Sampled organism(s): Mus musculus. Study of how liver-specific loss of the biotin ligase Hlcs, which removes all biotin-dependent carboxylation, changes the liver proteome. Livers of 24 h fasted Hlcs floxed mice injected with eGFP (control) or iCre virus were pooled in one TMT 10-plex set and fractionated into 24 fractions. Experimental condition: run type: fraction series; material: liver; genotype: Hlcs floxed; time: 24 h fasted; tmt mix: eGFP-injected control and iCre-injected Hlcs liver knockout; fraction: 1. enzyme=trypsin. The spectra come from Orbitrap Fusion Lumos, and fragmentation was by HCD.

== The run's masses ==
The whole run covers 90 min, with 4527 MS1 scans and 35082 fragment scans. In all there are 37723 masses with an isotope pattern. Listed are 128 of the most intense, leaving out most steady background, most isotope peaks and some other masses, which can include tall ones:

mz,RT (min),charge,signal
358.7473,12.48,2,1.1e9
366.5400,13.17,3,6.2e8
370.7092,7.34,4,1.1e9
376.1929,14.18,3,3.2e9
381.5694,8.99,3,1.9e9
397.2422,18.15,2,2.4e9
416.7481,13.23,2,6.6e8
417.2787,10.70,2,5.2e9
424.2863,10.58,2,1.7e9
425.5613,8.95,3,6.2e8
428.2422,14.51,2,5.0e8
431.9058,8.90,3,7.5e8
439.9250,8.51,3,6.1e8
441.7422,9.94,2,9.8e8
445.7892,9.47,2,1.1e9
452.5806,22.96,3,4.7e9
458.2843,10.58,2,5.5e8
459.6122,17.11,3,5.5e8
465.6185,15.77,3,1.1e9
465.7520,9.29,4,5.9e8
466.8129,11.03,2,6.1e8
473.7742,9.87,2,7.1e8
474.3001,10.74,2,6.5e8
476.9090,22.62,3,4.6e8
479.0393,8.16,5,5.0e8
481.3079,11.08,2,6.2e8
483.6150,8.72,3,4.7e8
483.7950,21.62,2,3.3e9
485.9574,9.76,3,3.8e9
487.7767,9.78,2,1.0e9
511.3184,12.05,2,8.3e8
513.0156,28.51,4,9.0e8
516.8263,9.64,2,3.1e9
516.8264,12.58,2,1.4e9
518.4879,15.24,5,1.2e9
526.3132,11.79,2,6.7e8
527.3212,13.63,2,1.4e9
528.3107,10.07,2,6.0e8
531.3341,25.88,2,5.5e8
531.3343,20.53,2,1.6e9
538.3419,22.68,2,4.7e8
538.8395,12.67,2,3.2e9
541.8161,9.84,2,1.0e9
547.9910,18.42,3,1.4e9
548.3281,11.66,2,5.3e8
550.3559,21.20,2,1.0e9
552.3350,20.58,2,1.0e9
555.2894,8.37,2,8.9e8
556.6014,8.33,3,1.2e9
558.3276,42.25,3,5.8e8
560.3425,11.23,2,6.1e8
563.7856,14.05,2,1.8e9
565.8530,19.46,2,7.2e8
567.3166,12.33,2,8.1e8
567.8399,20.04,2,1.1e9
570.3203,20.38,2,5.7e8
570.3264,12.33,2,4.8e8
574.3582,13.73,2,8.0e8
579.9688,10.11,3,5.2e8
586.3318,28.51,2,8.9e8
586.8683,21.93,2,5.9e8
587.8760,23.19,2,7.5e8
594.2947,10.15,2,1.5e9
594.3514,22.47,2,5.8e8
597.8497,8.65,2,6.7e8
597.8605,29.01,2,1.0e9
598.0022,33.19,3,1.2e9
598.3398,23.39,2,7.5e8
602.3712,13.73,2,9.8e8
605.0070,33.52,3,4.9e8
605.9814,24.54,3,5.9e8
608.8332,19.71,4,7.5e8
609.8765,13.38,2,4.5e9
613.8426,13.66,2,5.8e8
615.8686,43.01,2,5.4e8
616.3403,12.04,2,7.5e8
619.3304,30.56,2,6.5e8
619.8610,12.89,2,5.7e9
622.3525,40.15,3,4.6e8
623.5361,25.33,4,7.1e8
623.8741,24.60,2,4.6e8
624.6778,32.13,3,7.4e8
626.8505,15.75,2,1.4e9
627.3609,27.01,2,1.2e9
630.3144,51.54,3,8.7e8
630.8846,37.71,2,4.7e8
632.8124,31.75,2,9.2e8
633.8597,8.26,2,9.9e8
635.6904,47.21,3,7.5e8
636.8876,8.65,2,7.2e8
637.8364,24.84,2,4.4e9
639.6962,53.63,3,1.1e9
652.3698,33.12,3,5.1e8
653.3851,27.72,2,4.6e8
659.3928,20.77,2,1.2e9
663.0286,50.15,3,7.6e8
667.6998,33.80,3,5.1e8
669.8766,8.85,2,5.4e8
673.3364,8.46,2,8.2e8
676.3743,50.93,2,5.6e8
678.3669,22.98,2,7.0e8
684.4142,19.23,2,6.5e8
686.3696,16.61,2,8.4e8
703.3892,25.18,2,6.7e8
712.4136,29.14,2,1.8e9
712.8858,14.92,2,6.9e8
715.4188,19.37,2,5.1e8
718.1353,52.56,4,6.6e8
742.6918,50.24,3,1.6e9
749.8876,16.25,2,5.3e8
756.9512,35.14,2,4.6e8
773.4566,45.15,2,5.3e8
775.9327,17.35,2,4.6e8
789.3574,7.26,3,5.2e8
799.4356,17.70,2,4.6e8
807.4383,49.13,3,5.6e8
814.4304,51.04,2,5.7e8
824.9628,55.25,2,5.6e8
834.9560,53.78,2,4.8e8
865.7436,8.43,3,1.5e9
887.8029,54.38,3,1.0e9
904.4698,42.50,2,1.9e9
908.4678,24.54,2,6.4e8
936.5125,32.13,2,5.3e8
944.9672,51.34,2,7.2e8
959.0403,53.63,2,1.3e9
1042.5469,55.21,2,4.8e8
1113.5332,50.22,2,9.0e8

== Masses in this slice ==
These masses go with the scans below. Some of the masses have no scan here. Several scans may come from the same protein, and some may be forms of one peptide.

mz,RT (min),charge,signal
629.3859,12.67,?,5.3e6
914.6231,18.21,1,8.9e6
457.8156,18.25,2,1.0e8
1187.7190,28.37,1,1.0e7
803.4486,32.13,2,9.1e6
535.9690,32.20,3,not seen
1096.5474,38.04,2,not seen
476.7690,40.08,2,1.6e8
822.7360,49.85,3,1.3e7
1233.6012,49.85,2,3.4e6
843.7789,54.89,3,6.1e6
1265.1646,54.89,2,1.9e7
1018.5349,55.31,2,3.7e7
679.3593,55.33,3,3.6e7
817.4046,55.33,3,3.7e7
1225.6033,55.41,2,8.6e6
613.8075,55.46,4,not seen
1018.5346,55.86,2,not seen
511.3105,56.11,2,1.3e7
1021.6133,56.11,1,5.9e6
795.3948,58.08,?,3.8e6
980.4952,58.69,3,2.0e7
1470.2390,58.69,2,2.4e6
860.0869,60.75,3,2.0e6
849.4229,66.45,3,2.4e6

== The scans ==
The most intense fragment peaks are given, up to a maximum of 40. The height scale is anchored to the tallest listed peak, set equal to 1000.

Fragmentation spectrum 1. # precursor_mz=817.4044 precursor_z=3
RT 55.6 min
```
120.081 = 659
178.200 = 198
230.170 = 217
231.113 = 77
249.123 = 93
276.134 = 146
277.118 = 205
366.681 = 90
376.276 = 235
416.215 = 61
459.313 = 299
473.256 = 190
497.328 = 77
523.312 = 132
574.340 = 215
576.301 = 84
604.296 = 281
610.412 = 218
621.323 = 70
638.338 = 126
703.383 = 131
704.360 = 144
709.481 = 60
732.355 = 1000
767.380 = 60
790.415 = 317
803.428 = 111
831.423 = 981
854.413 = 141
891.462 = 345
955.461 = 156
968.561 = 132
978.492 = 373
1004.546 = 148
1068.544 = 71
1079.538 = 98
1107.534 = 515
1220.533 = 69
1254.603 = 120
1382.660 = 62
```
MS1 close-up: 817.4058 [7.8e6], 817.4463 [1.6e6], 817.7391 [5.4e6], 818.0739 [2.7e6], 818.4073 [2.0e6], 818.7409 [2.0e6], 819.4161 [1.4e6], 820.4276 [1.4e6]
Assignment: (+229.16)-ENMQVFEFQLTSEDM(+15.99)K(+229.16) 99%
Source protein: Estradiol 17 beta-dehydrogenase 5 (Akr1c6, P70694)
Labelled peaks: 732.355 [b4] | 831.423 [b5] | 120.081 [imm(F)] | 1107.534 [b7] | 978.492 [b6] | 891.462 [y6-CH4SO] | 790.415 [y5-CH4SO] | 459.313 [y2-CH4SO] | 604.296 [b3] | 376.276 [y1] | 230.170 [cleaved tag] | 574.340 [y3-CH4SO] | 277.118 [int(FE)] | 473.256 [b2] | 955.461 [y6] | 1004.546 [y7-CH4SO] | 276.134 [int(FQ)] | 704.360 [a4] | 854.413 [y5] | 523.312 [y2] | 703.383 [y4-CH4SO] | 638.338 [y3] | 1254.603 [b8] | 803.428 [a5] | 1079.538 [a7] | 249.123 [int(FE-CO)] | 576.301 [a3] | 1068.544 [y7] | 1382.660 [b9] | 767.380 [y4]

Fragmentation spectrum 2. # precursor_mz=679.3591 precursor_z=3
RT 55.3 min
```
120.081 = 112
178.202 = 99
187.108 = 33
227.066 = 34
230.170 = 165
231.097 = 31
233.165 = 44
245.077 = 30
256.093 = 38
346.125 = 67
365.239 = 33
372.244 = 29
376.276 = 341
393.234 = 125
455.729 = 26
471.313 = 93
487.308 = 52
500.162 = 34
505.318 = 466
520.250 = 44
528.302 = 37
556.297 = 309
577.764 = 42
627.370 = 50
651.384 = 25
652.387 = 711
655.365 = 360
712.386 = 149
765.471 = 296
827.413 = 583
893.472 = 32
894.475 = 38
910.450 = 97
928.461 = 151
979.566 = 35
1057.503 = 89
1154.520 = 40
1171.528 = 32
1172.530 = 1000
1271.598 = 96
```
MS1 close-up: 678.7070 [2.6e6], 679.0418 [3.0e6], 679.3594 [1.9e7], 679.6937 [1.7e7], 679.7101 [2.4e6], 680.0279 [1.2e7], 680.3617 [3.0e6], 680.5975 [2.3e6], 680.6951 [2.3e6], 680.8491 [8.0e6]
Assignment: (+229.16)-YYVGDTEDVLFEK(+229.16) 99%
Source protein: 3-hydroxyanthranilate 3,4-dioxygenase (Haao, Q78JT3)
Labelled peaks: 1172.530 [b8] | 652.387 [y3] | 827.413 [b5] | 505.318 [y2] | 655.365 [b3] | 376.276 [y1] | 556.297 [b2] | 765.471 [y4] | 230.170 [cleaved tag] | 928.461 [b6] | 712.386 [b4] | 393.234 [b1] | 120.081 [imm(F)] | 910.450 [b6-H2O] | 1271.598 [b9] | 1057.503 [b7] | 346.125 [int(DTE)] | 487.308 [y2-H2O] | 627.370 [a3] | 1154.520 [b8-H2O] | 528.302 [a2] | 979.566 [y6] | 227.066 [int(ED-H2O)] | 365.239 [a1] | 231.097 [int(TE)] | 245.077 [int(ED)]

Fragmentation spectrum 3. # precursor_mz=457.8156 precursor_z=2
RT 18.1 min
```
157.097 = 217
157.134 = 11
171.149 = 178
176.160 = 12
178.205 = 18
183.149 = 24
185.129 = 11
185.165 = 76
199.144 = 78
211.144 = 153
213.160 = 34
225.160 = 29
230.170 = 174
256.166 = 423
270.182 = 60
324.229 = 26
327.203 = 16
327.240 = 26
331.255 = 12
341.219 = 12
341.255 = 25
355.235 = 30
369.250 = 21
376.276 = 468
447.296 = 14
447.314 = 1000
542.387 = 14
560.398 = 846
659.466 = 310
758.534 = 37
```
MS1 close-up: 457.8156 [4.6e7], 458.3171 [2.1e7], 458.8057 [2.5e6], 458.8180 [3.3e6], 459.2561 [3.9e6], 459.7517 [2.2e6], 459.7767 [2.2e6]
Assignment: GVVVLAK(+229.16) 98%
Source protein: Estradiol 17 beta-dehydrogenase 5 (Akr1c6, P70694)
Labelled peaks: 447.314 [y2] | 560.398 [y3] | 376.276 [y1] | 256.166 [b3] | 659.466 [y4] | 157.097 [b2] | 171.149 [int(VV-CO)] | 230.170 [cleaved tag] | 199.144 [int(VV)] | 185.165 [int(VL-CO)] | 758.534 [y5] | 213.160 [int(VL)] | 355.235 [b4] | 327.240 [a4] | 542.387 [y3-H2O] | 157.134 [int(LA-CO)] | 185.129 [int(LA)]

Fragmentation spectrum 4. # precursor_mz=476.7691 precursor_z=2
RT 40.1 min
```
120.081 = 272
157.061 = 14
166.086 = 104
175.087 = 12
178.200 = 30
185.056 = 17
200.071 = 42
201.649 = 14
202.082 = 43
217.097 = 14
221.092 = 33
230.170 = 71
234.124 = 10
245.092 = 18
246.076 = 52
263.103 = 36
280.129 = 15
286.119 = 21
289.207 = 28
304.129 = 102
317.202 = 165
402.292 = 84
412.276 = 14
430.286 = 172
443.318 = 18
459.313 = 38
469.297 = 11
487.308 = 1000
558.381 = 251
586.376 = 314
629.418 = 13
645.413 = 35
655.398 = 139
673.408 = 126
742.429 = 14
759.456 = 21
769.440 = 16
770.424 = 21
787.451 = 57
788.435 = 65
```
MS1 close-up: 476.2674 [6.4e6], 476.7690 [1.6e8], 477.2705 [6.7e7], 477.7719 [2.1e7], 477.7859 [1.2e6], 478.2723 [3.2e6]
Assignment: (+229.16)-SIGVSNF 65% or (+229.16)-SLGVSNF 30%
Leucine and isoleucine cannot be told apart here.
Source protein: Estradiol 17 beta-dehydrogenase 5 (Akr1c6, P70694) (or a close relative)
Labelled peaks (best match): 487.308 [b3] | 586.376 [b4] | 120.081 [imm(F)] | 558.381 [a4] | 430.286 [b2] | 317.202 [b1] | 655.398 [b5-H2O] | 673.408 [b5] | 166.086 [y1] | 402.292 [a2] | 230.170 [cleaved tag] | 787.451 [b6] | 202.082 [int(SN)] | 459.313 [a3] | 263.103 [y2-NH3] | 645.413 [a5] | 289.207 [a1] | 759.456 [a6] | 770.424 [b6-NH3] | 769.440 [b6-H2O] | 280.129 [y2] | 412.276 [b2-H2O] | 469.297 [b3-H2O]

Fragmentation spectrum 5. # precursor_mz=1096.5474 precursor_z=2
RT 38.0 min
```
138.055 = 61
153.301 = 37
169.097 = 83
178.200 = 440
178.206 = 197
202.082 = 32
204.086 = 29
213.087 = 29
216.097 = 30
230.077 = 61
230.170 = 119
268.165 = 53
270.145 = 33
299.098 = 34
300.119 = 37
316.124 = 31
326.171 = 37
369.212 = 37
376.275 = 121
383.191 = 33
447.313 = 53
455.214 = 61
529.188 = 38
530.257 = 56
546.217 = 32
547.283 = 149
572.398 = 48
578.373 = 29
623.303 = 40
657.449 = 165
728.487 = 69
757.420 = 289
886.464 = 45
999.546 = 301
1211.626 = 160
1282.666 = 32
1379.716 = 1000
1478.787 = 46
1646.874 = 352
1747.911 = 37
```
Assignment: DNSQTPAVPAPDLEPIPSTSR 99%
Source protein: Multiple PDZ domain protein (Mpdz, Q8VBX6)
Labelled peaks: 1379.716 [y13] | 1646.874 [y16] | 999.546 [y9] | 757.420 [y7] | 1211.626 [y11] | 547.283 [y5] | 169.097 [int(PA)] | 230.077 [b2] | 455.214 [int(PDLE)] | 530.257 [y5-NH3] | 268.165 [int(PAV)] | 1478.787 [y14] | 886.464 [y8] | 623.303 [int(PAPDLE)] | 529.188 [b5-NH3] | 326.171 [int(PDL)] | 369.212 [int(TPAV)] | 1747.911 [y17] | 299.098 [b3-H2O] | 270.145 [int(TPA)] | 202.082 [a2] | 1282.666 [y12] | 546.217 [b5] | 216.097 [int(SQ)] | 213.087 [int(PD)]

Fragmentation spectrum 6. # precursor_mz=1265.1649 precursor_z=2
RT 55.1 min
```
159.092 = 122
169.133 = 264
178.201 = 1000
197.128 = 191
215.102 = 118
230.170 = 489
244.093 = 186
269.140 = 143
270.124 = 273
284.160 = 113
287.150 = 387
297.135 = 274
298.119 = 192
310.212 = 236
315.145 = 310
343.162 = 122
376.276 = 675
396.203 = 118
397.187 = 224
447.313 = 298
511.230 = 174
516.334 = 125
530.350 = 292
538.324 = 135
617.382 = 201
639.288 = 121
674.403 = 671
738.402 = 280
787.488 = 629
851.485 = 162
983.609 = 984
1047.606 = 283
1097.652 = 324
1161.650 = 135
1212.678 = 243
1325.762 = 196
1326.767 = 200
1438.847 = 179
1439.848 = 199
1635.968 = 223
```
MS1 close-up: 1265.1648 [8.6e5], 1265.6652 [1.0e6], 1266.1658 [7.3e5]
Assignment: QWVDQSSPVLLDNPVLGSM(+15.99)AK(+229.16) 90%
Source protein: Estradiol 17 beta-dehydrogenase 5 (Akr1c6, P70694)
Labelled peaks: 983.609 [y8-CH4SO] | 376.276 [y1] | 674.403 [y5-CH4SO] | 787.488 [y6-CH4SO] | 230.170 [cleaved tag] | 287.150 [a2] | 1097.652 [y9-CH4SO] | 315.145 [b2] | 447.313 [y2] | 530.350 [y3-CH4SO] | 1047.606 [y8] | 738.402 [y5] | 297.135 [b2-H2O] | 1212.678 [y10-CH4SO] | 310.212 [int(PVL)] | 397.187 [b3-NH3] | 617.382 [y4-CH4SO] | 1326.767 [y11-CH4SO M+1] | 1439.848 [y12-CH4SO M+1] | 1325.762 [y11-CH4SO] | 298.119 [b2-NH3] | 1438.847 [y12-CH4SO] | 511.230 [b4-H2O] | 851.485 [y6] | 538.324 [int(PVLLD)] | 1161.650 [y9] | 343.162 [int(VDQ)] | 159.092 [imm(W)] | 639.288 [b5-H2O] | 396.203 [b3-H2O] | 284.160 [int(SPV)]

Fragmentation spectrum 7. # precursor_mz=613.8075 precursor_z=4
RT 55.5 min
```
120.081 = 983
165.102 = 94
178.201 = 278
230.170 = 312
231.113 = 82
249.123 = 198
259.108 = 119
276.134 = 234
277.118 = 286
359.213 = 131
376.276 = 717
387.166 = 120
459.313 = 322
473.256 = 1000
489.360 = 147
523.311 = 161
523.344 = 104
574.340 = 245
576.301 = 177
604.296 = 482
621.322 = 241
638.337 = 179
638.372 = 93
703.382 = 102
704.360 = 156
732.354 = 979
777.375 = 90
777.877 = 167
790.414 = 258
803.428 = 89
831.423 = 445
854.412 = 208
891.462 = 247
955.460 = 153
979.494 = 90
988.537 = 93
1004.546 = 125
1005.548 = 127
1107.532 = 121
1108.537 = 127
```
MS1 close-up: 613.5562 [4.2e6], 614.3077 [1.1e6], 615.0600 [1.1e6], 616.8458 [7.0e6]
Assignment: (+229.16)-ENMQVFEFQLTSEDM(+15.99)K(+229.16) at M+2 99%
Source protein: Estradiol 17 beta-dehydrogenase 5 (Akr1c6, P70694)
Labelled peaks: 473.256 [b2] | 120.081 [imm(F)] | 732.354 [b4] | 376.276 [y1] | 604.296 [b3] | 831.423 [b5] | 459.313 [y2-CH4SO] | 230.170 [cleaved tag] | 277.118 [int(FE)] | 790.414 [y5-CH4SO] | 891.462 [y6-CH4SO] | 574.340 [y3-CH4SO] | 276.134 [int(FQ)] | 854.412 [y5] | 249.123 [int(FE-CO)] | 638.337 [y3] | 576.301 [a3] | 523.311 [y2] | 704.360 [a4] | 955.460 [y6] | 359.213 [b1] | 1005.548 [y7-CH4SO M+1] | 1108.537 [b7 M+1] | 1004.546 [y7-CH4SO] | 1107.532 [b7] | 259.108 [int(FE-H2O)] | 703.382 [y4-CH4SO] | 803.428 [a5]

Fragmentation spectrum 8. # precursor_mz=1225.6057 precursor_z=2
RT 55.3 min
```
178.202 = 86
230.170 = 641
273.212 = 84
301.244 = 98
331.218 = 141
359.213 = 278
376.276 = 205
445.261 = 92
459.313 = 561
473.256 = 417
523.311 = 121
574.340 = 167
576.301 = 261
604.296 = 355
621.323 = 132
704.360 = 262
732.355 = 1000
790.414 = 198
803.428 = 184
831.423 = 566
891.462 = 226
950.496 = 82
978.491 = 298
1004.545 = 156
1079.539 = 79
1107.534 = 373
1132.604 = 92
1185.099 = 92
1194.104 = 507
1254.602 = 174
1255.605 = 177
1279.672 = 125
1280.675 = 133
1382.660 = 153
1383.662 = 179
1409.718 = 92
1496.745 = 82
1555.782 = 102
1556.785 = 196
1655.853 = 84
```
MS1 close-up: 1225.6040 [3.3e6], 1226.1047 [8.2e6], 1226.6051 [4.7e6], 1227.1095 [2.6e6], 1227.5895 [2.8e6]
The same neutral mass as scan 1, in a different charge state and at about the same time. Shared peaks include scan 1's b4, b5, b6, b7, b8, b9, y1 and y2.
Assignment: (+229.16)-ENMQVFEFQLTSEDM(+15.99)K(+229.16) 99%
Source protein: Estradiol 17 beta-dehydrogenase 5 (Akr1c6, P70694)
Labelled peaks: 732.355 [b4] | 230.170 [cleaved tag] | 831.423 [b5] | 459.313 [y2-CH4SO] | 473.256 [b2] | 1107.534 [b7] | 604.296 [b3] | 978.491 [b6] | 359.213 [b1] | 704.360 [a4] | 576.301 [a3] | 891.462 [y6-CH4SO] | 376.276 [y1] | 790.414 [y5-CH4SO] | 803.428 [a5] | 1383.662 [b9 M+1] | 1255.605 [b8 M+1] | 1254.602 [b8] | 574.340 [y3-CH4SO] | 1004.545 [y7-CH4SO] | 1382.660 [b9] | 331.218 [a1] | 1280.675 [y9-CH4SO M+1] | 1279.672 [y9-CH4SO] | 523.311 [y2] | 1555.782 [y11-CH4SO] | 1132.604 [y8-CH4SO] | 445.261 [a2] | 950.496 [a6] | 1079.539 [a7]

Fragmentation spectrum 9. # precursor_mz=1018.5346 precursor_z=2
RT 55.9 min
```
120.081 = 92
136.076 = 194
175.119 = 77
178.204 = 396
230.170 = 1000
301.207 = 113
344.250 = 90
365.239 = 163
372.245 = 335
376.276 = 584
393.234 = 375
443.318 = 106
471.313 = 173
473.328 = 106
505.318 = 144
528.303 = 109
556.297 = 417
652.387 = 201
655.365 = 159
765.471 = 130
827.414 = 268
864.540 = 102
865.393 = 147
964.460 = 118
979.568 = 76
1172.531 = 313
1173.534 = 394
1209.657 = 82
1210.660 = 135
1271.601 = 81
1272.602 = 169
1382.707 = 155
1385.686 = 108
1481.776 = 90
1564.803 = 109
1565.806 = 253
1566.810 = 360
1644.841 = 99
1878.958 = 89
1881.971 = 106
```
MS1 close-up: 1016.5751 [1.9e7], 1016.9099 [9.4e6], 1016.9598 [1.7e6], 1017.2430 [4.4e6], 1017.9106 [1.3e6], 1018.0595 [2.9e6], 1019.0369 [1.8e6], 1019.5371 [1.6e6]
The same neutral mass as scan 2, at another charge. Recurring here: that scan's b5, b8, b9, y1, y2, y3, y4 and y6.
Assignment: (+229.16)-YYVGDTEDVLFEK(+229.16) 99%
Source protein: 3-hydroxyanthranilate 3,4-dioxygenase (Haao, Q78JT3)
Labelled peaks: 230.170 [cleaved tag] | 376.276 [y1] | 556.297 [b2] | 1173.534 [b8 M+1] | 393.234 [b1] | 1172.531 [b8] | 827.414 [b5] | 652.387 [y3] | 136.076 [imm(Y)] | 365.239 [a1] | 655.365 [b3] | 505.318 [y2] | 765.471 [y4] | 528.303 [a2] | 864.540 [y5] | 120.081 [imm(F)] | 1209.657 [y8] | 1271.601 [b9] | 979.568 [y6]

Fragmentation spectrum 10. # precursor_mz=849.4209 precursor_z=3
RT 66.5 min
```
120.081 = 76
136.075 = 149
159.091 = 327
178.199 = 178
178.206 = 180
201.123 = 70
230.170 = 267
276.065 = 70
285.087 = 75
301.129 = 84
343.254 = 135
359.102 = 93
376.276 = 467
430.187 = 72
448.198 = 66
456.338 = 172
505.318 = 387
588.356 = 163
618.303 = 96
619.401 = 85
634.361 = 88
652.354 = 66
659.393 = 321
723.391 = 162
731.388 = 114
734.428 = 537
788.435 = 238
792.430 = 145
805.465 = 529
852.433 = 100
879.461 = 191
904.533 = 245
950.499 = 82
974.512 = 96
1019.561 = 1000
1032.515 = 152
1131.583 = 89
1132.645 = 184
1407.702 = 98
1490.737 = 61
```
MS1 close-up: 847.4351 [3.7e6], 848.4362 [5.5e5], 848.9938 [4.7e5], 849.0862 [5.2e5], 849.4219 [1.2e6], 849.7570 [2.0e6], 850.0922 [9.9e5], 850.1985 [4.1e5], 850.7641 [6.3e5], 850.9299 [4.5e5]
Assignment: (+229.16)-LIYDAVDIC(+57.02)DTWEAM(+15.99)EK(+229.16) 99%
Source protein: Estradiol 17 beta-dehydrogenase 5 (Akr1c6, P70694)
Labelled peaks: 1019.561 [b7] | 734.428 [b4] | 805.465 [b5] | 376.276 [y1] | 505.318 [y2] | 159.091 [imm(W)] | 659.393 [y4-CH4SO] | 230.170 [cleaved tag] | 904.533 [b6] | 788.435 [y5-CH4SO] | 1132.645 [b8] | 456.338 [b2] | 588.356 [y3-CH4SO] | 723.391 [y4] | 136.075 [imm(Y)] | 343.254 [b1] | 852.433 [y5] | 1407.702 [b10] | 974.512 [y6-CH4SO] | 619.401 [b3] | 276.065 [int(C(+57.02)D)] | 652.354 [y3] | 1490.737 [b11-H2O]

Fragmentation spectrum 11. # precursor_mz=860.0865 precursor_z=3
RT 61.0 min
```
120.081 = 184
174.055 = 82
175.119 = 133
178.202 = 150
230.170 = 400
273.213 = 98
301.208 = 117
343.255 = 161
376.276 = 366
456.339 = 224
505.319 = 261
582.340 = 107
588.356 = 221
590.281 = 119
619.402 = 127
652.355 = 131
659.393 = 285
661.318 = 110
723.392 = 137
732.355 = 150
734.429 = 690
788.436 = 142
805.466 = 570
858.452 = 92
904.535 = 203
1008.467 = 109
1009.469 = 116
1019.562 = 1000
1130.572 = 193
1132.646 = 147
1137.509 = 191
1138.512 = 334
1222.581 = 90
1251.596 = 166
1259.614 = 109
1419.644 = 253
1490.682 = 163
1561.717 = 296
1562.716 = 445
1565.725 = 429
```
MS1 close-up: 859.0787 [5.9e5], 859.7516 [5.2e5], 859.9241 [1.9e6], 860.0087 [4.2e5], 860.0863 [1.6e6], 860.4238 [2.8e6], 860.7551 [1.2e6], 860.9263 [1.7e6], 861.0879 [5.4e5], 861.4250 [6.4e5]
Compared with scan 10, this peptide measures about 32.00 Da heavier. Recurring here: that scan's b5, b6, b7, b8, y1, y2, y3 and y4.
Assignment: (+229.16)-LIYDAVDIC(+57.02)DTW(+31.99)EAM(+15.99)EK(+229.16) 85%
Source protein: Estradiol 17 beta-dehydrogenase 5 (Akr1c6, P70694)
Labelled peaks: 1019.562 [b7] | 734.429 [b4] | 805.466 [b5] | 230.170 [cleaved tag] | 376.276 [y1] | 659.393 [y4-CH4SO] | 505.319 [y2] | 456.339 [b2] | 588.356 [y3-CH4SO] | 904.535 [b6] | 343.255 [b1] | 1132.646 [b8] | 788.436 [y5-CH4SO] | 723.392 [y4] | 652.355 [y3] | 619.402 [b3] | 1222.581 [y8-CH4SO]

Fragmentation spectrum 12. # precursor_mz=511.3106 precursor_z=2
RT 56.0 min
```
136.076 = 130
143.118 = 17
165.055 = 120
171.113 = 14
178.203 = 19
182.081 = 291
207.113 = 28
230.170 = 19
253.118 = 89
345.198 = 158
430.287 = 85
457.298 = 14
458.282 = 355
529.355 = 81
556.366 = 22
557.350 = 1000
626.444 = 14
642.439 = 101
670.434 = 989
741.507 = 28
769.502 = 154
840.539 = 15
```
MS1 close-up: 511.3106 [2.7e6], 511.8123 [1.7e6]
Assignment: (+229.16)-DIVLVAY 99%
Source protein: Estradiol 17 beta-dehydrogenase 5 (Akr1c6, P70694) (or a close relative)
Labelled peaks: 557.350 [b3] | 670.434 [b4] | 458.282 [b2] | 182.081 [y1] | 345.198 [b1] | 769.502 [b5] | 136.076 [imm(Y)] | 642.439 [a4] | 253.118 [y2] | 430.287 [a2] | 529.355 [a3] | 741.507 [a5] | 230.170 [cleaved tag] | 143.118 [int(VA-CO)] | 840.539 [b6] | 171.113 [int(VA)]

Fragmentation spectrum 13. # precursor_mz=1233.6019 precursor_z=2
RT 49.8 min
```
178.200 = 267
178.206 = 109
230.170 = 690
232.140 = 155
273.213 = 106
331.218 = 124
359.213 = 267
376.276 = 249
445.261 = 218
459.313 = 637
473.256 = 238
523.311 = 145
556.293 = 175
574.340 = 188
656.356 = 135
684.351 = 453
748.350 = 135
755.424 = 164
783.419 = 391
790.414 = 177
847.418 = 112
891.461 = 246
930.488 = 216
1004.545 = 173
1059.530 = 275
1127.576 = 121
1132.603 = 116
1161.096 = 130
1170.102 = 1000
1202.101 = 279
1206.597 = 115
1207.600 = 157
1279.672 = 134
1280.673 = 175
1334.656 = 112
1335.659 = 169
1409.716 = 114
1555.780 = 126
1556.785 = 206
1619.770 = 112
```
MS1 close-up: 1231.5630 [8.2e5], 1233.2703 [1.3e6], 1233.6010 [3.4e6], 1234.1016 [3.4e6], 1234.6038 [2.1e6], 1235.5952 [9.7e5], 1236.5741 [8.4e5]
Against scan 8, this peptide measures about 15.99 Da heavier. Shared peaks include that scan's b1, b2, y1 and y2. Shifted by that mass: that scan's b4 to 748.350, b5 to 847.418.
Assignment: (+229.16)-ENM(+15.99)QVFEFQLTSEDM(+15.99)K(+229.16) 90%
Source protein: Estradiol 17 beta-dehydrogenase 5 (Akr1c6, P70694)
Labelled peaks: 230.170 [cleaved tag] | 459.313 [y2-CH4SO] | 684.351 [b4-CH4SO] | 783.419 [b5-CH4SO] | 1059.530 [b7-CH4SO] | 359.213 [b1] | 376.276 [y1] | 891.461 [y6-CH4SO] | 473.256 [b2] | 445.261 [a2] | 930.488 [b6-CH4SO] | 1556.785 [y11-CH4SO M+1] | 574.340 [y3-CH4SO] | 790.414 [y5-CH4SO] | 556.293 [b3-CH4SO] | 1280.673 [y9-CH4SO M+1] | 1004.545 [y7-CH4SO] | 1335.659 [b9-CH4SO M+1] | 1207.600 [b8-CH4SO M+1] | 523.311 [y2] | 748.350 [b4] | 1279.672 [y9-CH4SO] | 1555.780 [y11-CH4SO] | 331.218 [a1] | 1132.603 [y8-CH4SO] | 1206.597 [b8-CH4SO] | 1334.656 [b9-CH4SO] | 1619.770 [y11] | 847.418 [b5]

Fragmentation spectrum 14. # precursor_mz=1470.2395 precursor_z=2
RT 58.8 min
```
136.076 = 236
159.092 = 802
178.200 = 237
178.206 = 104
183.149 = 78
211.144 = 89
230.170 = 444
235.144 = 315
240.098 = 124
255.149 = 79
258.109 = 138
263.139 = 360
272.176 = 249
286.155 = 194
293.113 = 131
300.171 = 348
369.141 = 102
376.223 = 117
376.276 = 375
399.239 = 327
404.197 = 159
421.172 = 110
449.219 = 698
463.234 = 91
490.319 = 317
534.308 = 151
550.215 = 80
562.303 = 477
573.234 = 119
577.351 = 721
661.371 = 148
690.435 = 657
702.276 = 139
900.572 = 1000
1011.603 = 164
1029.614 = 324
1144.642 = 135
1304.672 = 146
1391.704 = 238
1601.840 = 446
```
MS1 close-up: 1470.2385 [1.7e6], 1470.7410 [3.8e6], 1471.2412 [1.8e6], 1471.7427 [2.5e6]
Assignment: YVWLVYEQEQPLSC(+57.02)DEPILSNK(+229.16) 99%
Source protein: Phosphatidylethanolamine-binding protein 1 (Pebp1, P70296)
Labelled peaks: 900.572 [y6] | 159.092 [imm(W)] | 577.351 [y3] | 449.219 [b3] | 690.435 [y4] | 562.303 [b4] | 1601.840 [y12] | 230.170 [cleaved tag] | 376.276 [y1] | 263.139 [b2] | 300.171 [int(WL)] | 399.239 [int(VWL)] | 1029.614 [y7] | 490.319 [y2] | 235.144 [a2] | 272.176 [int(WL-CO)] | 1391.704 [y10] | 136.076 [imm(Y)] | 286.155 [int(VW)] | 1011.603 [y7-H2O] | 534.308 [a4] | 661.371 [b5] | 1304.672 [y9] | 702.276 [int(PLSC(+57.02)DE)] | 258.109 [int(EQ)] | 1144.642 [y8] | 293.113 [int(YE)] | 240.098 [int(EQ-H2O)] | 573.234 [int(PLSC(+57.02)D)] | 376.223 [int(LVY)] | 421.172 [int(YEQ)] | 211.144 [int(PL)] | 550.215 [int(YEQE)] | 183.149 [int(PL-CO)]

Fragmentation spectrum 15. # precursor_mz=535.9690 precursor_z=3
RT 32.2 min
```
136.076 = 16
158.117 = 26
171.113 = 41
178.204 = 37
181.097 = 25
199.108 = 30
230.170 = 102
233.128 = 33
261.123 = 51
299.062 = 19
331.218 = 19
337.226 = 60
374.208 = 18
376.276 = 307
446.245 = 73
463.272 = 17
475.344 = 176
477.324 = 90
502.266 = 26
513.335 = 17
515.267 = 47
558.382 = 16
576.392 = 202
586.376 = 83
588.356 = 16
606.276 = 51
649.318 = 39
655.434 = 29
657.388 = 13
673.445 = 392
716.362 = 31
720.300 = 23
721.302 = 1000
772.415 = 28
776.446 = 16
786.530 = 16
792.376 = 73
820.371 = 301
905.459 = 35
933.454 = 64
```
Assignment: (+229.16)-TDC(+57.02)DVLPTVK(+229.16) 99%
Source protein: Complement factor H (Cfh, P06909)
Labelled peaks: 721.302 [b4] | 673.445 [y4] | 376.276 [y1] | 820.371 [b5] | 576.392 [y3] | 475.344 [y2] | 230.170 [cleaved tag] | 792.376 [a5] | 446.245 [b2] | 933.454 [b6] | 337.226 [y4 2+] | 606.276 [b3] | 171.113 [int(PT-CO)] | 905.459 [a6] | 199.108 [int(PT)] | 655.434 [y4-H2O] | 181.097 [int(PT-H2O)] | 331.218 [b1] | 786.530 [y5] | 558.382 [y3-H2O]

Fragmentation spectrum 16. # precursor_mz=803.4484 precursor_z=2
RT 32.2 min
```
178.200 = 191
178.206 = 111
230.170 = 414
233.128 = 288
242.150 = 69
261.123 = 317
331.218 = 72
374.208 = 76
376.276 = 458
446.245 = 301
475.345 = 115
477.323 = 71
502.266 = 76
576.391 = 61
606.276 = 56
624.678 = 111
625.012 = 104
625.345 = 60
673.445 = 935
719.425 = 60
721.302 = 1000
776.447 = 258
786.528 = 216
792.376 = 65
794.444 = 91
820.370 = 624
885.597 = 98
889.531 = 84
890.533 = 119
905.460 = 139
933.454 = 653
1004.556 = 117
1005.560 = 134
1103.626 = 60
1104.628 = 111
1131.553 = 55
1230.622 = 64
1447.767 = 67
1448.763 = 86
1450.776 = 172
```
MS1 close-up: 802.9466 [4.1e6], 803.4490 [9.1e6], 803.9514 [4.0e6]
The same neutral mass as scan 15, in a different charge state and at about the same time. Recurring here: scan 15's b4, b5, b6, y1, y2, y3, y4 and y5.
Assignment: (+229.16)-TDC(+57.02)DVLPTVK(+229.16) 99%
Source protein: Complement factor H (Cfh, P06909)
Labelled peaks: 721.302 [b4] | 673.445 [y4] | 933.454 [b6] | 820.370 [b5] | 376.276 [y1] | 230.170 [cleaved tag] | 446.245 [b2] | 786.528 [y5] | 905.460 [a6] | 475.345 [y2] | 885.597 [y6] | 794.444 [p-H2O 2+] | 331.218 [b1] | 792.376 [a5] | 1230.622 [b9] | 576.391 [y3] | 606.276 [b3] | 1131.553 [b8]

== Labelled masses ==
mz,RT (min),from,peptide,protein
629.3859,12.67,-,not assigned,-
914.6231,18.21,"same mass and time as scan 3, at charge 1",GVVVLAK(+229.16),Akr1c6
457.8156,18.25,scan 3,GVVVLAK(+229.16),Akr1c6
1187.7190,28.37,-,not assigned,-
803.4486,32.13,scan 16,(+229.16)-TDC(+57.02)DVLPTVK(+229.16),Cfh
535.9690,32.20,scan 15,(+229.16)-TDC(+57.02)DVLPTVK(+229.16),Cfh
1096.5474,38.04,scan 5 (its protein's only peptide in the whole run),DNSQTPAVPAPDLEPIPSTSR,Mpdz (rests on one peptide)
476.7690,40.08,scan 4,(+229.16)-SIGVSNF (I or L uncertain),Akr1c6 (or a close relative)
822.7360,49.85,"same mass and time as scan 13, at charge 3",(+229.16)-ENM(+15.99)QVFEFQLTSEDM(+15.99)K(+229.16),Akr1c6
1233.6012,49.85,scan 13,(+229.16)-ENM(+15.99)QVFEFQLTSEDM(+15.99)K(+229.16),Akr1c6
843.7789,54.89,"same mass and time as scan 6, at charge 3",QWVDQSSPVLLDNPVLGSM(+15.99)AK(+229.16),Akr1c6
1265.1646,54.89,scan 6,QWVDQSSPVLLDNPVLGSM(+15.99)AK(+229.16),Akr1c6
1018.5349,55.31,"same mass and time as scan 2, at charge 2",(+229.16)-YYVGDTEDVLFEK(+229.16),Haao
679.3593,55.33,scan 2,(+229.16)-YYVGDTEDVLFEK(+229.16),Haao
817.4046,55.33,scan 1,(+229.16)-ENMQVFEFQLTSEDM(+15.99)K(+229.16),Akr1c6
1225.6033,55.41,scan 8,(+229.16)-ENMQVFEFQLTSEDM(+15.99)K(+229.16),Akr1c6
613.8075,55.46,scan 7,(+229.16)-ENMQVFEFQLTSEDM(+15.99)K(+229.16) at M+2,Akr1c6
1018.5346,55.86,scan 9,(+229.16)-YYVGDTEDVLFEK(+229.16),Haao
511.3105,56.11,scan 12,(+229.16)-DIVLVAY,Akr1c6 (or a close relative)
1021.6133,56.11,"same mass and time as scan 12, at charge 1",(+229.16)-DIVLVAY,Akr1c6 (or a close relative)
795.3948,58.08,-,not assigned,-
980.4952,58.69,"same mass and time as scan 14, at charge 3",YVWLVYEQEQPLSC(+57.02)DEPILSNK(+229.16),Pebp1
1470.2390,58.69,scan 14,YVWLVYEQEQPLSC(+57.02)DEPILSNK(+229.16),Pebp1
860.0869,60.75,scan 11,(+229.16)-LIYDAVDIC(+57.02)DTW(+31.99)EAM(+15.99)EK(+229.16),Akr1c6
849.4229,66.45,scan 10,(+229.16)-LIYDAVDIC(+57.02)DTWEAM(+15.99)EK(+229.16),Akr1c6

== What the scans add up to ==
- Scans 1, 3, 4, 6, 7, 8, 10, 11, 12 and 13: 6 peptides of Estradiol 17 beta-dehydrogenase 5 (Akr1c6, P70694). These scans cover residues 137-153, 162-168, 210-216, 226-246, 264-270 and 279-294 of its 323 residues. 2 of the peptides could also come from a close relative.